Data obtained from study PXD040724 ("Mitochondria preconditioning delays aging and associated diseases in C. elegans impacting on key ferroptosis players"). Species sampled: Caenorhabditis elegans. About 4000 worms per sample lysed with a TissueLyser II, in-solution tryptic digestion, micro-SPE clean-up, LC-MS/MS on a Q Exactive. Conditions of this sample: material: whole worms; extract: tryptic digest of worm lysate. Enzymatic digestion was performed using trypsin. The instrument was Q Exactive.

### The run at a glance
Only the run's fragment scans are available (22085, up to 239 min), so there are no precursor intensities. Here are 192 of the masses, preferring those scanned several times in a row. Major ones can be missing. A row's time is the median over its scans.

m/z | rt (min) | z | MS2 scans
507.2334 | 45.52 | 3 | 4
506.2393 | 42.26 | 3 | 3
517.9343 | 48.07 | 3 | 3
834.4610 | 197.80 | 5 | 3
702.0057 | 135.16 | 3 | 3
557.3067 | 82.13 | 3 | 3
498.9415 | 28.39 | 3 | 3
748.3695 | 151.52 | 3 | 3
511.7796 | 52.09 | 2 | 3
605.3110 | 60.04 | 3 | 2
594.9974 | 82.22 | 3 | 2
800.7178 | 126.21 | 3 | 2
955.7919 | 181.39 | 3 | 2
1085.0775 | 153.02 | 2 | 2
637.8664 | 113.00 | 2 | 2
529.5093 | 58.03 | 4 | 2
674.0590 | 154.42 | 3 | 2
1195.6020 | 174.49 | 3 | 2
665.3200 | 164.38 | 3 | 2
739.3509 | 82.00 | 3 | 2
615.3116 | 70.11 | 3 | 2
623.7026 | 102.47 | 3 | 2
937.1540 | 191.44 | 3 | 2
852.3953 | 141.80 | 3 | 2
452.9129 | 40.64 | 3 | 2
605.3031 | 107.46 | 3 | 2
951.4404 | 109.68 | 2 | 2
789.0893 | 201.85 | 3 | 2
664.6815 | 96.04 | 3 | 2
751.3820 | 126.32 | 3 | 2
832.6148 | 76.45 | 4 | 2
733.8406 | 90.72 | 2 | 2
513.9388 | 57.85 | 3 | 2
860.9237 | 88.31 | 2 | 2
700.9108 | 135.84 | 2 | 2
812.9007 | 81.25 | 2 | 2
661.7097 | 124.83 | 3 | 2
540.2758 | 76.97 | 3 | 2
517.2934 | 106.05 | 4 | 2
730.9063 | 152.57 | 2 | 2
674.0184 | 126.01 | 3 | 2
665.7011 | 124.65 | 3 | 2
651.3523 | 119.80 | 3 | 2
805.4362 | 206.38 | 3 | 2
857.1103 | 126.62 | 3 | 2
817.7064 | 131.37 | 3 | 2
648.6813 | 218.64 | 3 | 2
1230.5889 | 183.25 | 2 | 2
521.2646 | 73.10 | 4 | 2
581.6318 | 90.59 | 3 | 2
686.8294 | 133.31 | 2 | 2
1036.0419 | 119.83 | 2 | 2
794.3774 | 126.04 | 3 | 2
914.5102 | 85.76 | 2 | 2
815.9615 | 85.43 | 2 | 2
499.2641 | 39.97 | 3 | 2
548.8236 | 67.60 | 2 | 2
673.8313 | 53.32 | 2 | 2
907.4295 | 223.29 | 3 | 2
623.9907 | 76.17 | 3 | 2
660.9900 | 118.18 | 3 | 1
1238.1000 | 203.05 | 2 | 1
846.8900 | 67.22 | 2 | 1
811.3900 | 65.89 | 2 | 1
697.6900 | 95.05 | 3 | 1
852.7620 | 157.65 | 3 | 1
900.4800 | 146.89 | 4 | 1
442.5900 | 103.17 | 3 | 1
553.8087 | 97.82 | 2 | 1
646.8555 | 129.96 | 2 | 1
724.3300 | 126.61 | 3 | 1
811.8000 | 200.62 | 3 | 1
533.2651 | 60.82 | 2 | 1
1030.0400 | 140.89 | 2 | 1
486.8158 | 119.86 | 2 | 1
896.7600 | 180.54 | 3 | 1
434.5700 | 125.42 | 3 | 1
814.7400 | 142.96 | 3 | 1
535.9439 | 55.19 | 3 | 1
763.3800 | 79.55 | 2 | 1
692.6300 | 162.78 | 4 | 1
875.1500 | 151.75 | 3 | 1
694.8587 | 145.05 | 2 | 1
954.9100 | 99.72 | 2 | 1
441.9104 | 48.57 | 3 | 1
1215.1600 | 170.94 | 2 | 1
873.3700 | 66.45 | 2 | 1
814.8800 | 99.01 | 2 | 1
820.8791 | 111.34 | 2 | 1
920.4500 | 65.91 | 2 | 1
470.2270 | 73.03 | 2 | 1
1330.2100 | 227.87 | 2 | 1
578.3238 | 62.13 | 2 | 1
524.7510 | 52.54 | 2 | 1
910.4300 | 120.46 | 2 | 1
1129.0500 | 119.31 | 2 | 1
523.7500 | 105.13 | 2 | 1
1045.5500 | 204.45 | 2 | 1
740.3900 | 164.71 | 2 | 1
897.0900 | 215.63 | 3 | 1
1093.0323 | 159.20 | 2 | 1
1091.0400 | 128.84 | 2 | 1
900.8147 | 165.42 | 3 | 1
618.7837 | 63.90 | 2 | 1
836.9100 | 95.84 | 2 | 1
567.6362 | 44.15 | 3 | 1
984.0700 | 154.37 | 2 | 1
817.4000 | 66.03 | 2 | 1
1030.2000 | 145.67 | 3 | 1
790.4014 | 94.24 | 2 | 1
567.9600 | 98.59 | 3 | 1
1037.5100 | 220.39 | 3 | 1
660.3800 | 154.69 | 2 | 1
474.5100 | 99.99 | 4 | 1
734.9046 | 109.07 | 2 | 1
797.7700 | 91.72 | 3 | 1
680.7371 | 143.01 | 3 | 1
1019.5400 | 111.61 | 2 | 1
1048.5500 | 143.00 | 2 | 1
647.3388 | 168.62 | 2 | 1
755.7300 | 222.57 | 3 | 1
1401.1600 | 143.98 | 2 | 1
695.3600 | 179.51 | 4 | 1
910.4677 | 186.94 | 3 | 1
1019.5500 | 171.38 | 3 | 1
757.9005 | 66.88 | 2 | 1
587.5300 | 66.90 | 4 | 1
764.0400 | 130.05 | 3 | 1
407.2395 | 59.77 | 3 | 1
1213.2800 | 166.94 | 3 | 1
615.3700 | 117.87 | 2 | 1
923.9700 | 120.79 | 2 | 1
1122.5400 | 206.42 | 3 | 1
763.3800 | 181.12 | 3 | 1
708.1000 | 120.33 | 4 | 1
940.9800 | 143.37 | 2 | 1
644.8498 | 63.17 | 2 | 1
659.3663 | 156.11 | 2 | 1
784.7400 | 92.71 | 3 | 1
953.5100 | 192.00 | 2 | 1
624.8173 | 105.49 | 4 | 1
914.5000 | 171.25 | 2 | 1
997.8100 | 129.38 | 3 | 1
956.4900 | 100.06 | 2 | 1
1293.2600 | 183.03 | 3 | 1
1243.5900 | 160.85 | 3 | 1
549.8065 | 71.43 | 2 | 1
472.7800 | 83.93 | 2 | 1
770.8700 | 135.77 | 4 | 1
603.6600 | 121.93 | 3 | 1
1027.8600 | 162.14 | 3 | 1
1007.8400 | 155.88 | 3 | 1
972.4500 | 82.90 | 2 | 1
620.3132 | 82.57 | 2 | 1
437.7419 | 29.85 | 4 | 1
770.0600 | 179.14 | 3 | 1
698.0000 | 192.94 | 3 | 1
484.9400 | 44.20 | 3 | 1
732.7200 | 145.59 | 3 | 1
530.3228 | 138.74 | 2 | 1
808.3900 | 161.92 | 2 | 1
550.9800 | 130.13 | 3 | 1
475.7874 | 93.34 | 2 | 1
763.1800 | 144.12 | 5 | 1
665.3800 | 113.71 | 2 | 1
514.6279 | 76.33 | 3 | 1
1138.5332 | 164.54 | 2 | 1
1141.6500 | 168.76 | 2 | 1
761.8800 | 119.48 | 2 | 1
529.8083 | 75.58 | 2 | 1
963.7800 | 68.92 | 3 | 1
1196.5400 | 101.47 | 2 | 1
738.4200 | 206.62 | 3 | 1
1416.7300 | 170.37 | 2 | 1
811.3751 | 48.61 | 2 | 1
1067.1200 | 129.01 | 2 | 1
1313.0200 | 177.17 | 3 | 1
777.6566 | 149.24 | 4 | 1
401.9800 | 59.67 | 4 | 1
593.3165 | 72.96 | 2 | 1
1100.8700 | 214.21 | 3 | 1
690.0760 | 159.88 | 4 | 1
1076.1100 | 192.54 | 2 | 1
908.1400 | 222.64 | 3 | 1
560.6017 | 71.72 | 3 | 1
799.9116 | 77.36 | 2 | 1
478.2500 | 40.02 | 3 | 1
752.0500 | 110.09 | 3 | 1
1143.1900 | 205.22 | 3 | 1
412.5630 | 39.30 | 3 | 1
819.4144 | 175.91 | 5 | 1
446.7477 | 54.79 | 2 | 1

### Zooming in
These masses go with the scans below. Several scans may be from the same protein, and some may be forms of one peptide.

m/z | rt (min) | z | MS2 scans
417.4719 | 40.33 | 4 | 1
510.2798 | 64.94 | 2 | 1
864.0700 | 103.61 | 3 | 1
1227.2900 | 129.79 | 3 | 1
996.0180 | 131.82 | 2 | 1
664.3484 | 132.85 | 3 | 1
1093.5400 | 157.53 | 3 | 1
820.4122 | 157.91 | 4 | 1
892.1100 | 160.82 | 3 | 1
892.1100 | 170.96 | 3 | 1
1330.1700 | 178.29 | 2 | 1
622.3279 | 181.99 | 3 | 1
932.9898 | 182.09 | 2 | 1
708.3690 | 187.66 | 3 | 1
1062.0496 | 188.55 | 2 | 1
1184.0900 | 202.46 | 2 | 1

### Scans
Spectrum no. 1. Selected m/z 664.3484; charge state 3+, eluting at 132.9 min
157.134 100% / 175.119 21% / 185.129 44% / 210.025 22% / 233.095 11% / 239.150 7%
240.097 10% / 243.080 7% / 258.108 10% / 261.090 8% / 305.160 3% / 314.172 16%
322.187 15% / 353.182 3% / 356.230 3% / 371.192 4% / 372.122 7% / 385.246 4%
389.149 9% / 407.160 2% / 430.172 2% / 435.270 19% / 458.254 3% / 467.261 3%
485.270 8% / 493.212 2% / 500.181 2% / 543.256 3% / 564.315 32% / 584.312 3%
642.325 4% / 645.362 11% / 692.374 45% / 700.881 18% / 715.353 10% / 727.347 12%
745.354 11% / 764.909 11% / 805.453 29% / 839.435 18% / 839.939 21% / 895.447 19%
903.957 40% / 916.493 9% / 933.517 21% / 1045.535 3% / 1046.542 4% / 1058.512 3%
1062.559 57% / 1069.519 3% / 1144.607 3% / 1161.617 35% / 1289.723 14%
Ions assigned:
157.134: a2
175.119: y1
185.129: b2
233.095: int. EM-CO
240.097: int. EQ-H2O
243.080: int. EM-H2O
258.108: int. EQ
261.090: int. EM
305.160: y2-NH3
314.172: b3
322.187: y2
353.182: int. EQL-H2O
356.230: int. QKV
371.192: int. EQL
389.149: int. MEQ
435.270: y3
458.254: y7-H2O^2
467.261: y7^2
485.270: int. EQKV
564.315: y4
645.362: y10^2
692.374: y5
700.881: y11-NH3^2
764.909: y12-H2O^2
805.453: y6
839.435: y13^2
839.939: y13^2 M+1
895.447: y14-NH3^2
903.957: y14^2
916.493: y7-NH3
933.517: y7
1045.535: y8-NH3
1046.542: y8-NH3 M+1
1058.512: b9
1062.559: y8
1144.607: y9-NH3
1161.617: y9
1289.723: y10
Peptide: AIEMEQKVEQLQEIFR
Match probability: 0.99
Close rivals: none found
From: Vitellogenin-5 (vit-5, P06125)

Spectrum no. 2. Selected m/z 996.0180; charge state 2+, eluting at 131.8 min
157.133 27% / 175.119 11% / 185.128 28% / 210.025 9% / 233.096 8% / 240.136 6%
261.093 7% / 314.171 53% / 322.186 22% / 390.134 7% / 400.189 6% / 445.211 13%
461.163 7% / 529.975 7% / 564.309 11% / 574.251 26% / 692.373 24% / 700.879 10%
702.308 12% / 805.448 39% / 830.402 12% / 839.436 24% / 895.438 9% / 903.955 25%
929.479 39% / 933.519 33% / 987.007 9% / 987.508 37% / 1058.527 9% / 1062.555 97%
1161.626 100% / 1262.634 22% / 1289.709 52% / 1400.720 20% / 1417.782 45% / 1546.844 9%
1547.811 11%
Same neutral mass as scan 1, in a different charge state. The peaks in common include scan 1's y5, y6, y7, y8, y9, y10, y13^2 and y14^2.
Ions assigned:
157.133: a2
175.119: y1
185.128: b2
233.096: int. EM-CO
261.093: int. EM
314.171: b3
322.186: y2
390.134: int. EME
445.211: b4
564.309: y4
574.251: b5
692.373: y5
700.879: y11-NH3^2
702.308: b6
805.448: y6
830.402: b7
839.436: y13^2
895.438: y14-NH3^2
903.955: y14^2
929.479: b8
933.519: y7
987.007: precursor-H2O^2
987.508: precursor-NH3^2
1058.527: b9
1062.555: y8
1161.626: y9
1289.709: y10
1417.782: y11
1546.844: y12
Peptide: AIEMEQKVEQLQEIFR
Match probability: 0.99
Close rivals: none found
From: Vitellogenin-5 (vit-5, P06125)

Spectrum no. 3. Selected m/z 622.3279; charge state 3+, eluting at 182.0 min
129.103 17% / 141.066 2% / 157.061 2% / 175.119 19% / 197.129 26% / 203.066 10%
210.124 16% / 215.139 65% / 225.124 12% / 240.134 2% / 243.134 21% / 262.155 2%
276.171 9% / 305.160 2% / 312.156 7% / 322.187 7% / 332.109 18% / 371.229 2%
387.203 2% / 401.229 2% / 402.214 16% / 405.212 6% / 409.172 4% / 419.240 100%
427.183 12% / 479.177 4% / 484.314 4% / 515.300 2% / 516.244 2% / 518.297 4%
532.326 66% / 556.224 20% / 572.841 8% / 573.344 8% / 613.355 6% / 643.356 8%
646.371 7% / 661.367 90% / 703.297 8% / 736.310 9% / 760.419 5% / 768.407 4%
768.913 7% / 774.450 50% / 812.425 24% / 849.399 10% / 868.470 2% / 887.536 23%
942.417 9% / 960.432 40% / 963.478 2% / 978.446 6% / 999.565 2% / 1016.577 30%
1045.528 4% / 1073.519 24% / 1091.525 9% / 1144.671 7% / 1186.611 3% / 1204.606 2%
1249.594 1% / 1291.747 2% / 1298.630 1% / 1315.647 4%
Ions assigned:
175.119: y1
203.066: int. SD
210.124: y3^2
215.139: a2
225.124: b2-H2O
243.134: b2
276.171: int. FK
305.160: y2-NH3
312.156: b3-H2O
322.187: y2
332.109: int. SDE
371.229: int. KEL
387.203: int. EFK-H2O
401.229: y3-H2O
402.214: y3-NH3
405.212: int. EFK
419.240: y3
427.183: b4-H2O
479.177: int. SDEF
484.314: int. KELL
515.300: y4-NH3
518.297: int. FKEL
532.326: y4
556.224: b5-H2O
572.841: y9^2
573.344: y9^2 M+1
643.356: y5-H2O
646.371: y10^2
661.367: y5
703.297: b6-H2O
768.407: y12^2
768.913: y12^2 M+1
774.450: y6
849.399: b7
868.470: y14^2
887.536: y7
960.432: b8-H2O
978.446: b8
1016.577: y8
1073.519: b9-H2O
1091.525: b9
1144.671: y9
1186.611: b10-H2O
1204.606: b10
1291.747: y10
1315.647: b11-H2O
Peptide: ELSDEFKELLELPFR
Match probability: 0.99
Close rivals: none found
From: Vitellogenin-5 (vit-5, P06125)

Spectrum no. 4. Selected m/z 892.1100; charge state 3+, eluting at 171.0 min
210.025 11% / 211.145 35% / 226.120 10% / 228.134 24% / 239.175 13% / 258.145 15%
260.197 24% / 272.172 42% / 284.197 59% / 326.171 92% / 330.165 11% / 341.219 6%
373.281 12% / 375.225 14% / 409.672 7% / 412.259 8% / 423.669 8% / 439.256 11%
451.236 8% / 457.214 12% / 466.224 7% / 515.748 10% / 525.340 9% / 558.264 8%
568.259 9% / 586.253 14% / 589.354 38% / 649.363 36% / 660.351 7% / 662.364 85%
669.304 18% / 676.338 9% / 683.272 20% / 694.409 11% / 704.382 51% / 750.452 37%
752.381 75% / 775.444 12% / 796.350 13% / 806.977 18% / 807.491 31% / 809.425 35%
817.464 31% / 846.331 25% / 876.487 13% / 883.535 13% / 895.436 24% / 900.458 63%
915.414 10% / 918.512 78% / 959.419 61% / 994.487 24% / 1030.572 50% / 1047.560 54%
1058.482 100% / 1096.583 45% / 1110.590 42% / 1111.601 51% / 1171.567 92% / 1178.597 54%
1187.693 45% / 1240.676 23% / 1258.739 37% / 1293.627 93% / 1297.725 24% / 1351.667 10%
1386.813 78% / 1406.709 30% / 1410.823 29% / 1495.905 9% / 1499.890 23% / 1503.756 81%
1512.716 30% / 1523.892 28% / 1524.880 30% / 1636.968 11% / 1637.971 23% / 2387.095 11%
Ions assigned:
258.145: y2-H2O
326.171: int. PID
330.165: int. TID
375.225: y3
423.669: b6^2
439.256: int. LPID
586.253: int. PIDME
589.354: y5
683.272: b5
704.382: y6
752.381: y13^2
817.464: y7
846.331: b6
918.512: y8
959.419: b7
994.487: b8-CH4SO
1047.560: y9
1058.482: b8
1171.567: b9
1178.597: y10
1293.627: y11
1406.709: y12
1503.756: y13
Peptide: YKEM[+15.9949]DYIVLPIDMETIDTLVEK
Match probability: 0.99
Close rivals: none found
From: Vitellogenin-5 (vit-5, P06125)

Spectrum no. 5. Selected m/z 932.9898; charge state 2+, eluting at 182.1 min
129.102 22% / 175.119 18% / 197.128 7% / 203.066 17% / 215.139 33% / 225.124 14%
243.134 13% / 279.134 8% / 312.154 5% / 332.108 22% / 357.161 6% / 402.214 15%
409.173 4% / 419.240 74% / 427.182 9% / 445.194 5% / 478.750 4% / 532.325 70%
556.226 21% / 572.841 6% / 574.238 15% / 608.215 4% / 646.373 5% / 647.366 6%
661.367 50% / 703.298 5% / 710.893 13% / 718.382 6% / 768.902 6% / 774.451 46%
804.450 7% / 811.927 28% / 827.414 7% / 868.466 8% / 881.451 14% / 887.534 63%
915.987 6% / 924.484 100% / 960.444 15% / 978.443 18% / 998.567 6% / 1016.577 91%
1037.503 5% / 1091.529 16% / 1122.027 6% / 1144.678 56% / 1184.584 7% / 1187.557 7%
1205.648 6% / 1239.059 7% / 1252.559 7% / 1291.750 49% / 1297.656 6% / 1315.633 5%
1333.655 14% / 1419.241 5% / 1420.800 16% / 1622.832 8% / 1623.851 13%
Same neutral mass as scan 3, at another charge and at about the same time. Recurring here: scan 3's y6, y7, y8, y9, y9^2, y10, y10^2 and y14^2.
Ions assigned:
175.119: y1
203.066: int. SD
215.139: a2
225.124: b2-H2O
243.134: b2
312.154: b3-H2O
332.108: int. SDE
402.214: y3-NH3
419.240: y3
427.182: b4-H2O
445.194: b4
532.325: y4
556.226: b5-H2O
572.841: y9^2
574.238: b5
646.373: y10^2
661.367: y5
703.298: b6-H2O
710.893: y11^2
774.451: y6
811.927: y13^2
868.466: y14^2
887.534: y7
924.484: precursor-NH3^2
960.444: b8-H2O
978.443: b8
998.567: y8-H2O
1016.577: y8
1091.529: b9
1144.678: y9
1291.750: y10
1315.633: b11-H2O
1333.655: b11
1420.800: y11
1622.832: y13
Peptide: ELSDEFKELLELPFR
Match probability: 0.99
Close rivals: none found
From: Vitellogenin-5 (vit-5, P06125)

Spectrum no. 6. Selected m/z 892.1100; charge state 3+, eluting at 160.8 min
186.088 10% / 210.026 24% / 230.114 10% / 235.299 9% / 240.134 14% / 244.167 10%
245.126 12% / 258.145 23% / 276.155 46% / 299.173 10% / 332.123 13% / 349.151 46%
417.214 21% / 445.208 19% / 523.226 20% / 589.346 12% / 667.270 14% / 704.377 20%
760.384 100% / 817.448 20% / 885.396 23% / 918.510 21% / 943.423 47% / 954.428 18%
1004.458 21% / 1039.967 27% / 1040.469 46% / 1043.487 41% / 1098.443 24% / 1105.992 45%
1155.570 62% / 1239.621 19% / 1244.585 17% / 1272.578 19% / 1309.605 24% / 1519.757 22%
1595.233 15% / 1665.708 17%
Same precursor as scan 4, but 10 min earlier. A modification may sit on another residue here, which would move the fragments between the two sites. The peaks in common include that scan's y5, y6 and y8.
Ions assigned:
258.145: y2-H2O
276.155: y2
589.346: y5
667.270: b5
704.377: y6
760.384: y13^2
918.510: y8
943.423: b7
1043.487: b17^2
1155.570: b9
1309.605: y11
1519.757: y13
Peptide: YKEMDYIVLPIDM[+15.9949]ETIDTLVEK
Match probability: 0.90
Close rivals: none found
From: Vitellogenin-5 (vit-5, P06125)

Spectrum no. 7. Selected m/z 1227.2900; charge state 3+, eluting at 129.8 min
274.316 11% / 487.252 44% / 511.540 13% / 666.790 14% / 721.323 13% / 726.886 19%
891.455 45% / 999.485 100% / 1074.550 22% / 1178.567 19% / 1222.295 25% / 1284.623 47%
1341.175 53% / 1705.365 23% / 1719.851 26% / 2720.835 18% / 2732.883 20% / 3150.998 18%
Ions assigned:
726.886: b12^2
891.455: b15^2
999.485: y8
1074.550: b9
1178.567: y20^2
1284.623: b22^2
1341.175: b23^2
1719.851: y29^2
Peptide: LQAVDDRYIHLQLTDIQYSASHIPQSEQWPK
Match probability: 0.60
Close rivals: something unlisted 0.40
From: Vitellogenin-5 (vit-5, P06125), if the peptide is right

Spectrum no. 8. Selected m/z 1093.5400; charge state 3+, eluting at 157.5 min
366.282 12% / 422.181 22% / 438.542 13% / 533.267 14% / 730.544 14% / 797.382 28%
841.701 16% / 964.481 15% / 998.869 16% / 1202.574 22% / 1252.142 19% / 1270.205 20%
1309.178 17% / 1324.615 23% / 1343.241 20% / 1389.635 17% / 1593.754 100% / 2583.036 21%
Ions assigned:
422.181: y3
797.382: y15^2
964.481: y8
1202.574: b10
1324.615: y12
1593.754: y15
Peptide: SEYVYKFDGLLLSGLPTASSDASQTLISC[+57.0215]R
Match probability: 0.60
Close rivals: something unlisted 0.40
From: Vitellogenin-5 (vit-5, P06125), if the peptide is right

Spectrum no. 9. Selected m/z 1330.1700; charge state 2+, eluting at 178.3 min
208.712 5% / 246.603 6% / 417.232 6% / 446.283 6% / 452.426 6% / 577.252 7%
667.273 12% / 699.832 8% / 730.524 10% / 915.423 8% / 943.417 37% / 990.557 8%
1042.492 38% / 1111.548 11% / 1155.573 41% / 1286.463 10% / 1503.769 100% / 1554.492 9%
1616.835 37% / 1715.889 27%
Ions assigned:
667.273: b5
915.423: a7
943.417: b7
1042.492: b8
1155.573: b9
1503.769: y13
1616.835: y14
1715.889: y15
Peptide: YKEMDYIVLPIDMETIDTLVEK at M+1
Match probability: 0.60
Close rivals: something unlisted 0.40
From: Vitellogenin-5 (vit-5, P06125), if the peptide is right

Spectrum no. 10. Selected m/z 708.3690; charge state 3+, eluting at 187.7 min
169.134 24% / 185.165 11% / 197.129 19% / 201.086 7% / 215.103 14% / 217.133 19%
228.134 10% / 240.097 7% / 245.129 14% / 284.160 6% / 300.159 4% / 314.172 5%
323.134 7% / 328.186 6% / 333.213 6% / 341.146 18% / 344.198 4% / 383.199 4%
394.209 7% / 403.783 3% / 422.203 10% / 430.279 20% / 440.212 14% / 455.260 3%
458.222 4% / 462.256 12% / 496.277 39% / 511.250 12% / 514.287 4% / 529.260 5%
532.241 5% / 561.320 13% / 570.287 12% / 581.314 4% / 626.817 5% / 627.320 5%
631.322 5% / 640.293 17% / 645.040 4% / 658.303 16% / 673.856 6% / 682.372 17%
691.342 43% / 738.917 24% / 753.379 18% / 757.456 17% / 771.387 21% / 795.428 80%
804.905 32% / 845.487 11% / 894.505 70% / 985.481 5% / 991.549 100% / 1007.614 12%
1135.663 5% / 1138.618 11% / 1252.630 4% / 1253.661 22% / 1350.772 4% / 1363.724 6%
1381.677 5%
Ions assigned:
169.134: int. PV-CO
197.129: int. PV
201.086: int. AE
215.103: int. VD
217.133: int. FP-CO
240.097: b2-H2O
245.129: int. FP
284.160: int. PVS
314.172: int. AEL
328.186: int. LVD
333.213: y3
341.146: b3-H2O
344.198: int. FPV
440.212: b4-H2O
458.222: b4
462.256: y4
496.277: y9^2
511.250: b5-H2O
529.260: b5
561.320: y5
627.320: y11^2
640.293: b6-H2O
658.303: b6
753.379: b7-H2O
771.387: b7
795.428: y7
894.505: y8
985.481: b9
991.549: y9
1138.618: y10
1253.661: y11
Peptide: EQTVAELVDFPVSFVESVK
Match probability: 0.99
Close rivals: none found
From: Vitellogenin-5 (vit-5, P06125)

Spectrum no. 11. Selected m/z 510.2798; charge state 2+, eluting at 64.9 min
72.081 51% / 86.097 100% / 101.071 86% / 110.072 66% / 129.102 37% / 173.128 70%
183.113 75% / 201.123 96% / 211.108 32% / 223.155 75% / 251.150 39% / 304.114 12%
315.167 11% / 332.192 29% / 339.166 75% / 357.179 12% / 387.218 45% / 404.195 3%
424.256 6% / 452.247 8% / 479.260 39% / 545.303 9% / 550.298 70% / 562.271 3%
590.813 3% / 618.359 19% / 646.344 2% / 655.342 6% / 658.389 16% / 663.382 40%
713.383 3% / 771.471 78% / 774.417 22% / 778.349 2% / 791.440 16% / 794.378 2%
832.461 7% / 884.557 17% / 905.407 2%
Ions assigned:
72.081: immonium V
86.097: immonium L/I
101.071: immonium Q
129.102: y1-H2O
201.123: a2
211.108: b2-H2O
315.167: y3-NH3
332.192: y3
339.166: b3-H2O
357.179: b3
404.195: int. AFNA
452.247: b4-H2O
479.260: y4
550.298: y5
663.382: y6
774.417: y7-NH3
791.440: y7
Peptide: EVQLAFNAK
Match probability: 0.99
Close rivals: none found
From: Vitellogenin-5 (vit-5, P06125)

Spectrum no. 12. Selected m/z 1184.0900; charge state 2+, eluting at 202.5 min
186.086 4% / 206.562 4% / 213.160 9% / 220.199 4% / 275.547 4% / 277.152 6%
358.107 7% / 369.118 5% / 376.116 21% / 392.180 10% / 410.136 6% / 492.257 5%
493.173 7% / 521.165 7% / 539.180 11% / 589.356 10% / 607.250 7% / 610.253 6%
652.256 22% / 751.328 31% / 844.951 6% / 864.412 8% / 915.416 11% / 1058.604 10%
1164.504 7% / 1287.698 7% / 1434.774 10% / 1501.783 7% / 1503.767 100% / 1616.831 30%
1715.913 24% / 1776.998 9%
Relative to scan 4, the neutral mass is about 307.14 Da lighter. Recurring here: that scan's y5 and y13. Shifted by that mass: that scan's b6 to 539.180 (b4 here), b8 to 751.328 (b6 here), b9 to 864.412 (b7 here).
Ions assigned:
213.160: int. IV
277.152: int. YI
358.107: b3-H2O
376.116: b3
392.180: int. DYI
410.136: int. MDY
521.165: b4-H2O
539.180: b4
589.356: y5
652.256: b5
751.328: b6
864.412: b7
1503.767: y13
1616.831: y14
1715.913: y15
Peptide: EMDYIVLPIDMETIDTLVEK
Match probability: 0.90
Close rivals: none found
From: Vitellogenin-5 (vit-5, P06125)

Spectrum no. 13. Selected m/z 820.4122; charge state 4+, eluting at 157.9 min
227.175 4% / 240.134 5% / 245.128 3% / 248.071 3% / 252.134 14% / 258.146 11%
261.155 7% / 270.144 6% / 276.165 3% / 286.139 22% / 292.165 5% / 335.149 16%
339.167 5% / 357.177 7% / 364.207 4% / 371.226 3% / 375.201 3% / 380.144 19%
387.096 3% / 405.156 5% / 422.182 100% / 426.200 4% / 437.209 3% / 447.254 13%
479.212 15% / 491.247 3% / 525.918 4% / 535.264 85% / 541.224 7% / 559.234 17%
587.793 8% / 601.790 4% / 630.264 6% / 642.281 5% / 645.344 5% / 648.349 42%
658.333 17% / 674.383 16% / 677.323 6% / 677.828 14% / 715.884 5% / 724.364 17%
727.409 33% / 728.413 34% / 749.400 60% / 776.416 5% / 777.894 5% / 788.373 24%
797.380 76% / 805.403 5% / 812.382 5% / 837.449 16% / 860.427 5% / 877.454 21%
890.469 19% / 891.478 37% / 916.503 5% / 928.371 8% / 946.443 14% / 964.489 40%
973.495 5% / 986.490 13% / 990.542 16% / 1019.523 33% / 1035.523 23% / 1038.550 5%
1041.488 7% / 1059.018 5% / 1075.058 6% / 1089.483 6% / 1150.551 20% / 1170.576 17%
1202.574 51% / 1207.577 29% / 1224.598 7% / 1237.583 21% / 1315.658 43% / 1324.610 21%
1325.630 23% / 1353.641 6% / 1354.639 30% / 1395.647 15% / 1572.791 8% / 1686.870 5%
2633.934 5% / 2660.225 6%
Ions assigned:
227.175: int. LL
240.134: int. LSG-H2O
248.071: int. SC[+57.0215]
252.134: int. PTA-H2O
258.146: int. LSG
270.144: int. PTA
286.139: int. DGL
292.165: int. YK
335.149: y2
357.177: int. PTAS
371.226: int. LLSG
375.201: y6^2
380.144: b3
405.156: y3-NH3
422.182: y3
426.200: int. YVY
479.212: b4
535.264: y4
559.234: int. PTASSD
601.790: b10^2
642.281: b5
648.349: y5
658.333: b11^2
749.400: y6
777.894: b14-H2O^2
788.373: y15-H2O^2
797.380: y15^2
860.427: y7-NH3
877.454: y7
964.489: y8
973.495: y19-H2O^2
1035.523: y9
1089.483: b9
1150.551: y10
1202.574: b10
1237.583: y11
1315.658: b11
1324.610: y12
1395.647: y13
1572.791: b14
Peptide: SEYVYKFDGLLLSGLPTASSDASQTLISC[+57.0215]R
Match probability: 0.99
Close rivals: none found
From: Vitellogenin-5 (vit-5, P06125)

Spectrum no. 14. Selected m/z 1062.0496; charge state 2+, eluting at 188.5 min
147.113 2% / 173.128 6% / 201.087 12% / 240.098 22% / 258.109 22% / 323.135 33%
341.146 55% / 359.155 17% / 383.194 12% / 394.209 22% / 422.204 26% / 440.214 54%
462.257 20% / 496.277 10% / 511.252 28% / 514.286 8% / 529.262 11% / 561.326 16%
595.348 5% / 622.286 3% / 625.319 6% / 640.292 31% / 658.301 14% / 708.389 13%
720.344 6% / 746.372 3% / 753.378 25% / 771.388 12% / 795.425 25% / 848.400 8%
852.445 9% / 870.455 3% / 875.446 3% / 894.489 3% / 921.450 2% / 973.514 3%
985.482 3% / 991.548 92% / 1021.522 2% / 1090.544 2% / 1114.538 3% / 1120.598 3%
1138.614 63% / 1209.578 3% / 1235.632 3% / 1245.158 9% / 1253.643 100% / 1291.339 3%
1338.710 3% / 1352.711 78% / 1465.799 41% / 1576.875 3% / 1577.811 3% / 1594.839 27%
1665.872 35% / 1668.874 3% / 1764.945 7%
The same neutral mass as scan 10, in a different charge state. Recurring here: that scan's y4, y5, y7, y8, y9, y9^2, y10 and y11.
Ions assigned:
147.113: y1
201.087: int. AE
240.098: b2-H2O
258.109: b2
341.146: b3-H2O
359.155: b3
440.214: b4-H2O
462.257: y4
496.277: y9^2
511.252: b5-H2O
529.262: b5
561.326: y5
640.292: b6-H2O
658.301: b6
708.389: y6
753.378: b7-H2O
771.388: b7
795.425: y7
852.445: b8-H2O
870.455: b8
894.489: y8
985.482: b9
991.548: y9
1114.538: b10-H2O
1120.598: y10-H2O
1138.614: y10
1235.632: y11-H2O
1253.643: y11
1352.711: y12
1465.799: y13
1577.811: y14-NH3
1594.839: y14
1665.872: y15
1764.945: y16
Peptide: EQTVAELVDFPVSFVESVK
Match probability: 0.99
Close rivals: none found
From: Vitellogenin-5 (vit-5, P06125)

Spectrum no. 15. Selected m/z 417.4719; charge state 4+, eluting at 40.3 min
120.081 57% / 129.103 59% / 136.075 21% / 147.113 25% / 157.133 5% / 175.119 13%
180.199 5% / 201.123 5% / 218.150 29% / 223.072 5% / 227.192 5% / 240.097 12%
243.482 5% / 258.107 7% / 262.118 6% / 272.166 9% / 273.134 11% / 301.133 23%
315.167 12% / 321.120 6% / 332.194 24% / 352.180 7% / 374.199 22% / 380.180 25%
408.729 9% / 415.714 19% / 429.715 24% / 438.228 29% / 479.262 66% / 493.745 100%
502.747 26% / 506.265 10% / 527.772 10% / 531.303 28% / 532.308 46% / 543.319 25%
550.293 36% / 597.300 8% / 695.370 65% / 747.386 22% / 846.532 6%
Against scan 11, the neutral mass is about 647.31 Da heavier. The peaks in common include scan 11's y3, y4 and y5.
Ions assigned:
120.081: immonium F
129.103: y1-H2O
147.113: y1
201.123: y2-NH3
218.150: y2
240.097: b2-H2O
258.107: b2
262.118: int. FN
315.167: y3-NH3
332.194: y3
380.180: b6-H2O^2
429.715: b7-H2O^2
479.262: y4
493.745: b8-H2O^2
502.747: b8^2
550.293: y5
747.386: int. PHREVQ
Peptide: EQPHREVQLAFNAK
Match probability: 0.98
Close rivals: none found
From: Vitellogenin-5 (vit-5, P06125)

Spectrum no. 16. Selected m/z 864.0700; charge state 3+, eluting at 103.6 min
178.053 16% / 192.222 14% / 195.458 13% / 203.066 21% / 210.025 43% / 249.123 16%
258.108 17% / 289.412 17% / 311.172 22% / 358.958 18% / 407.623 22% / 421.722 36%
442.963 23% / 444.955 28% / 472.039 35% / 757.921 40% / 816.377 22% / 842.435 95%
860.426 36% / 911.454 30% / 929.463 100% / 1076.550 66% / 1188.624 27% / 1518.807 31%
Ions assigned: none
Peptide: unknown

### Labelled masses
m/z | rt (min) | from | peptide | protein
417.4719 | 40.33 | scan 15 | EQPHREVQLAFNAK | vit-5
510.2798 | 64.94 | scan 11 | EVQLAFNAK | vit-5
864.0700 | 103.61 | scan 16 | not assigned | -
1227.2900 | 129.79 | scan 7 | LQAVDDRYIHLQLTDIQYSASHIPQSEQWPK (uncertain) | vit-5, if the peptide is right
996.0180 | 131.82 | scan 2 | AIEMEQKVEQLQEIFR | vit-5
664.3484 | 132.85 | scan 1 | AIEMEQKVEQLQEIFR | vit-5
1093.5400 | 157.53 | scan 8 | SEYVYKFDGLLLSGLPTASSDASQTLISC[+57.0215]R (uncertain) | vit-5, if the peptide is right
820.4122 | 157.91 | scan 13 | SEYVYKFDGLLLSGLPTASSDASQTLISC[+57.0215]R | vit-5
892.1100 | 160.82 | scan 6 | YKEMDYIVLPIDM[+15.9949]ETIDTLVEK | vit-5
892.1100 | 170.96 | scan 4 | YKEM[+15.9949]DYIVLPIDMETIDTLVEK | vit-5
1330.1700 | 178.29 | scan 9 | YKEMDYIVLPIDMETIDTLVEK at M+1 (uncertain) | vit-5, if the peptide is right
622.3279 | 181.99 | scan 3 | ELSDEFKELLELPFR | vit-5
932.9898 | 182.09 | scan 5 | ELSDEFKELLELPFR | vit-5
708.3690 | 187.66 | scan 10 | EQTVAELVDFPVSFVESVK | vit-5
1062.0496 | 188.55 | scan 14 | EQTVAELVDFPVSFVESVK | vit-5
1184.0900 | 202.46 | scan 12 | EMDYIVLPIDMETIDTLVEK | vit-5

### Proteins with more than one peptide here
- Scans 1, 2, 3, 4, 5, 6, 10, 11, 12, 13, 14 and 15: 8 peptides of Vitellogenin-5 (vit-5, P06125). These scans cover residues 28-57, 98-112, 323-338, 773-794, 1145-1158 and 1577-1595 of its 1603 residues. Scans 7, 8 and 9 may belong here too.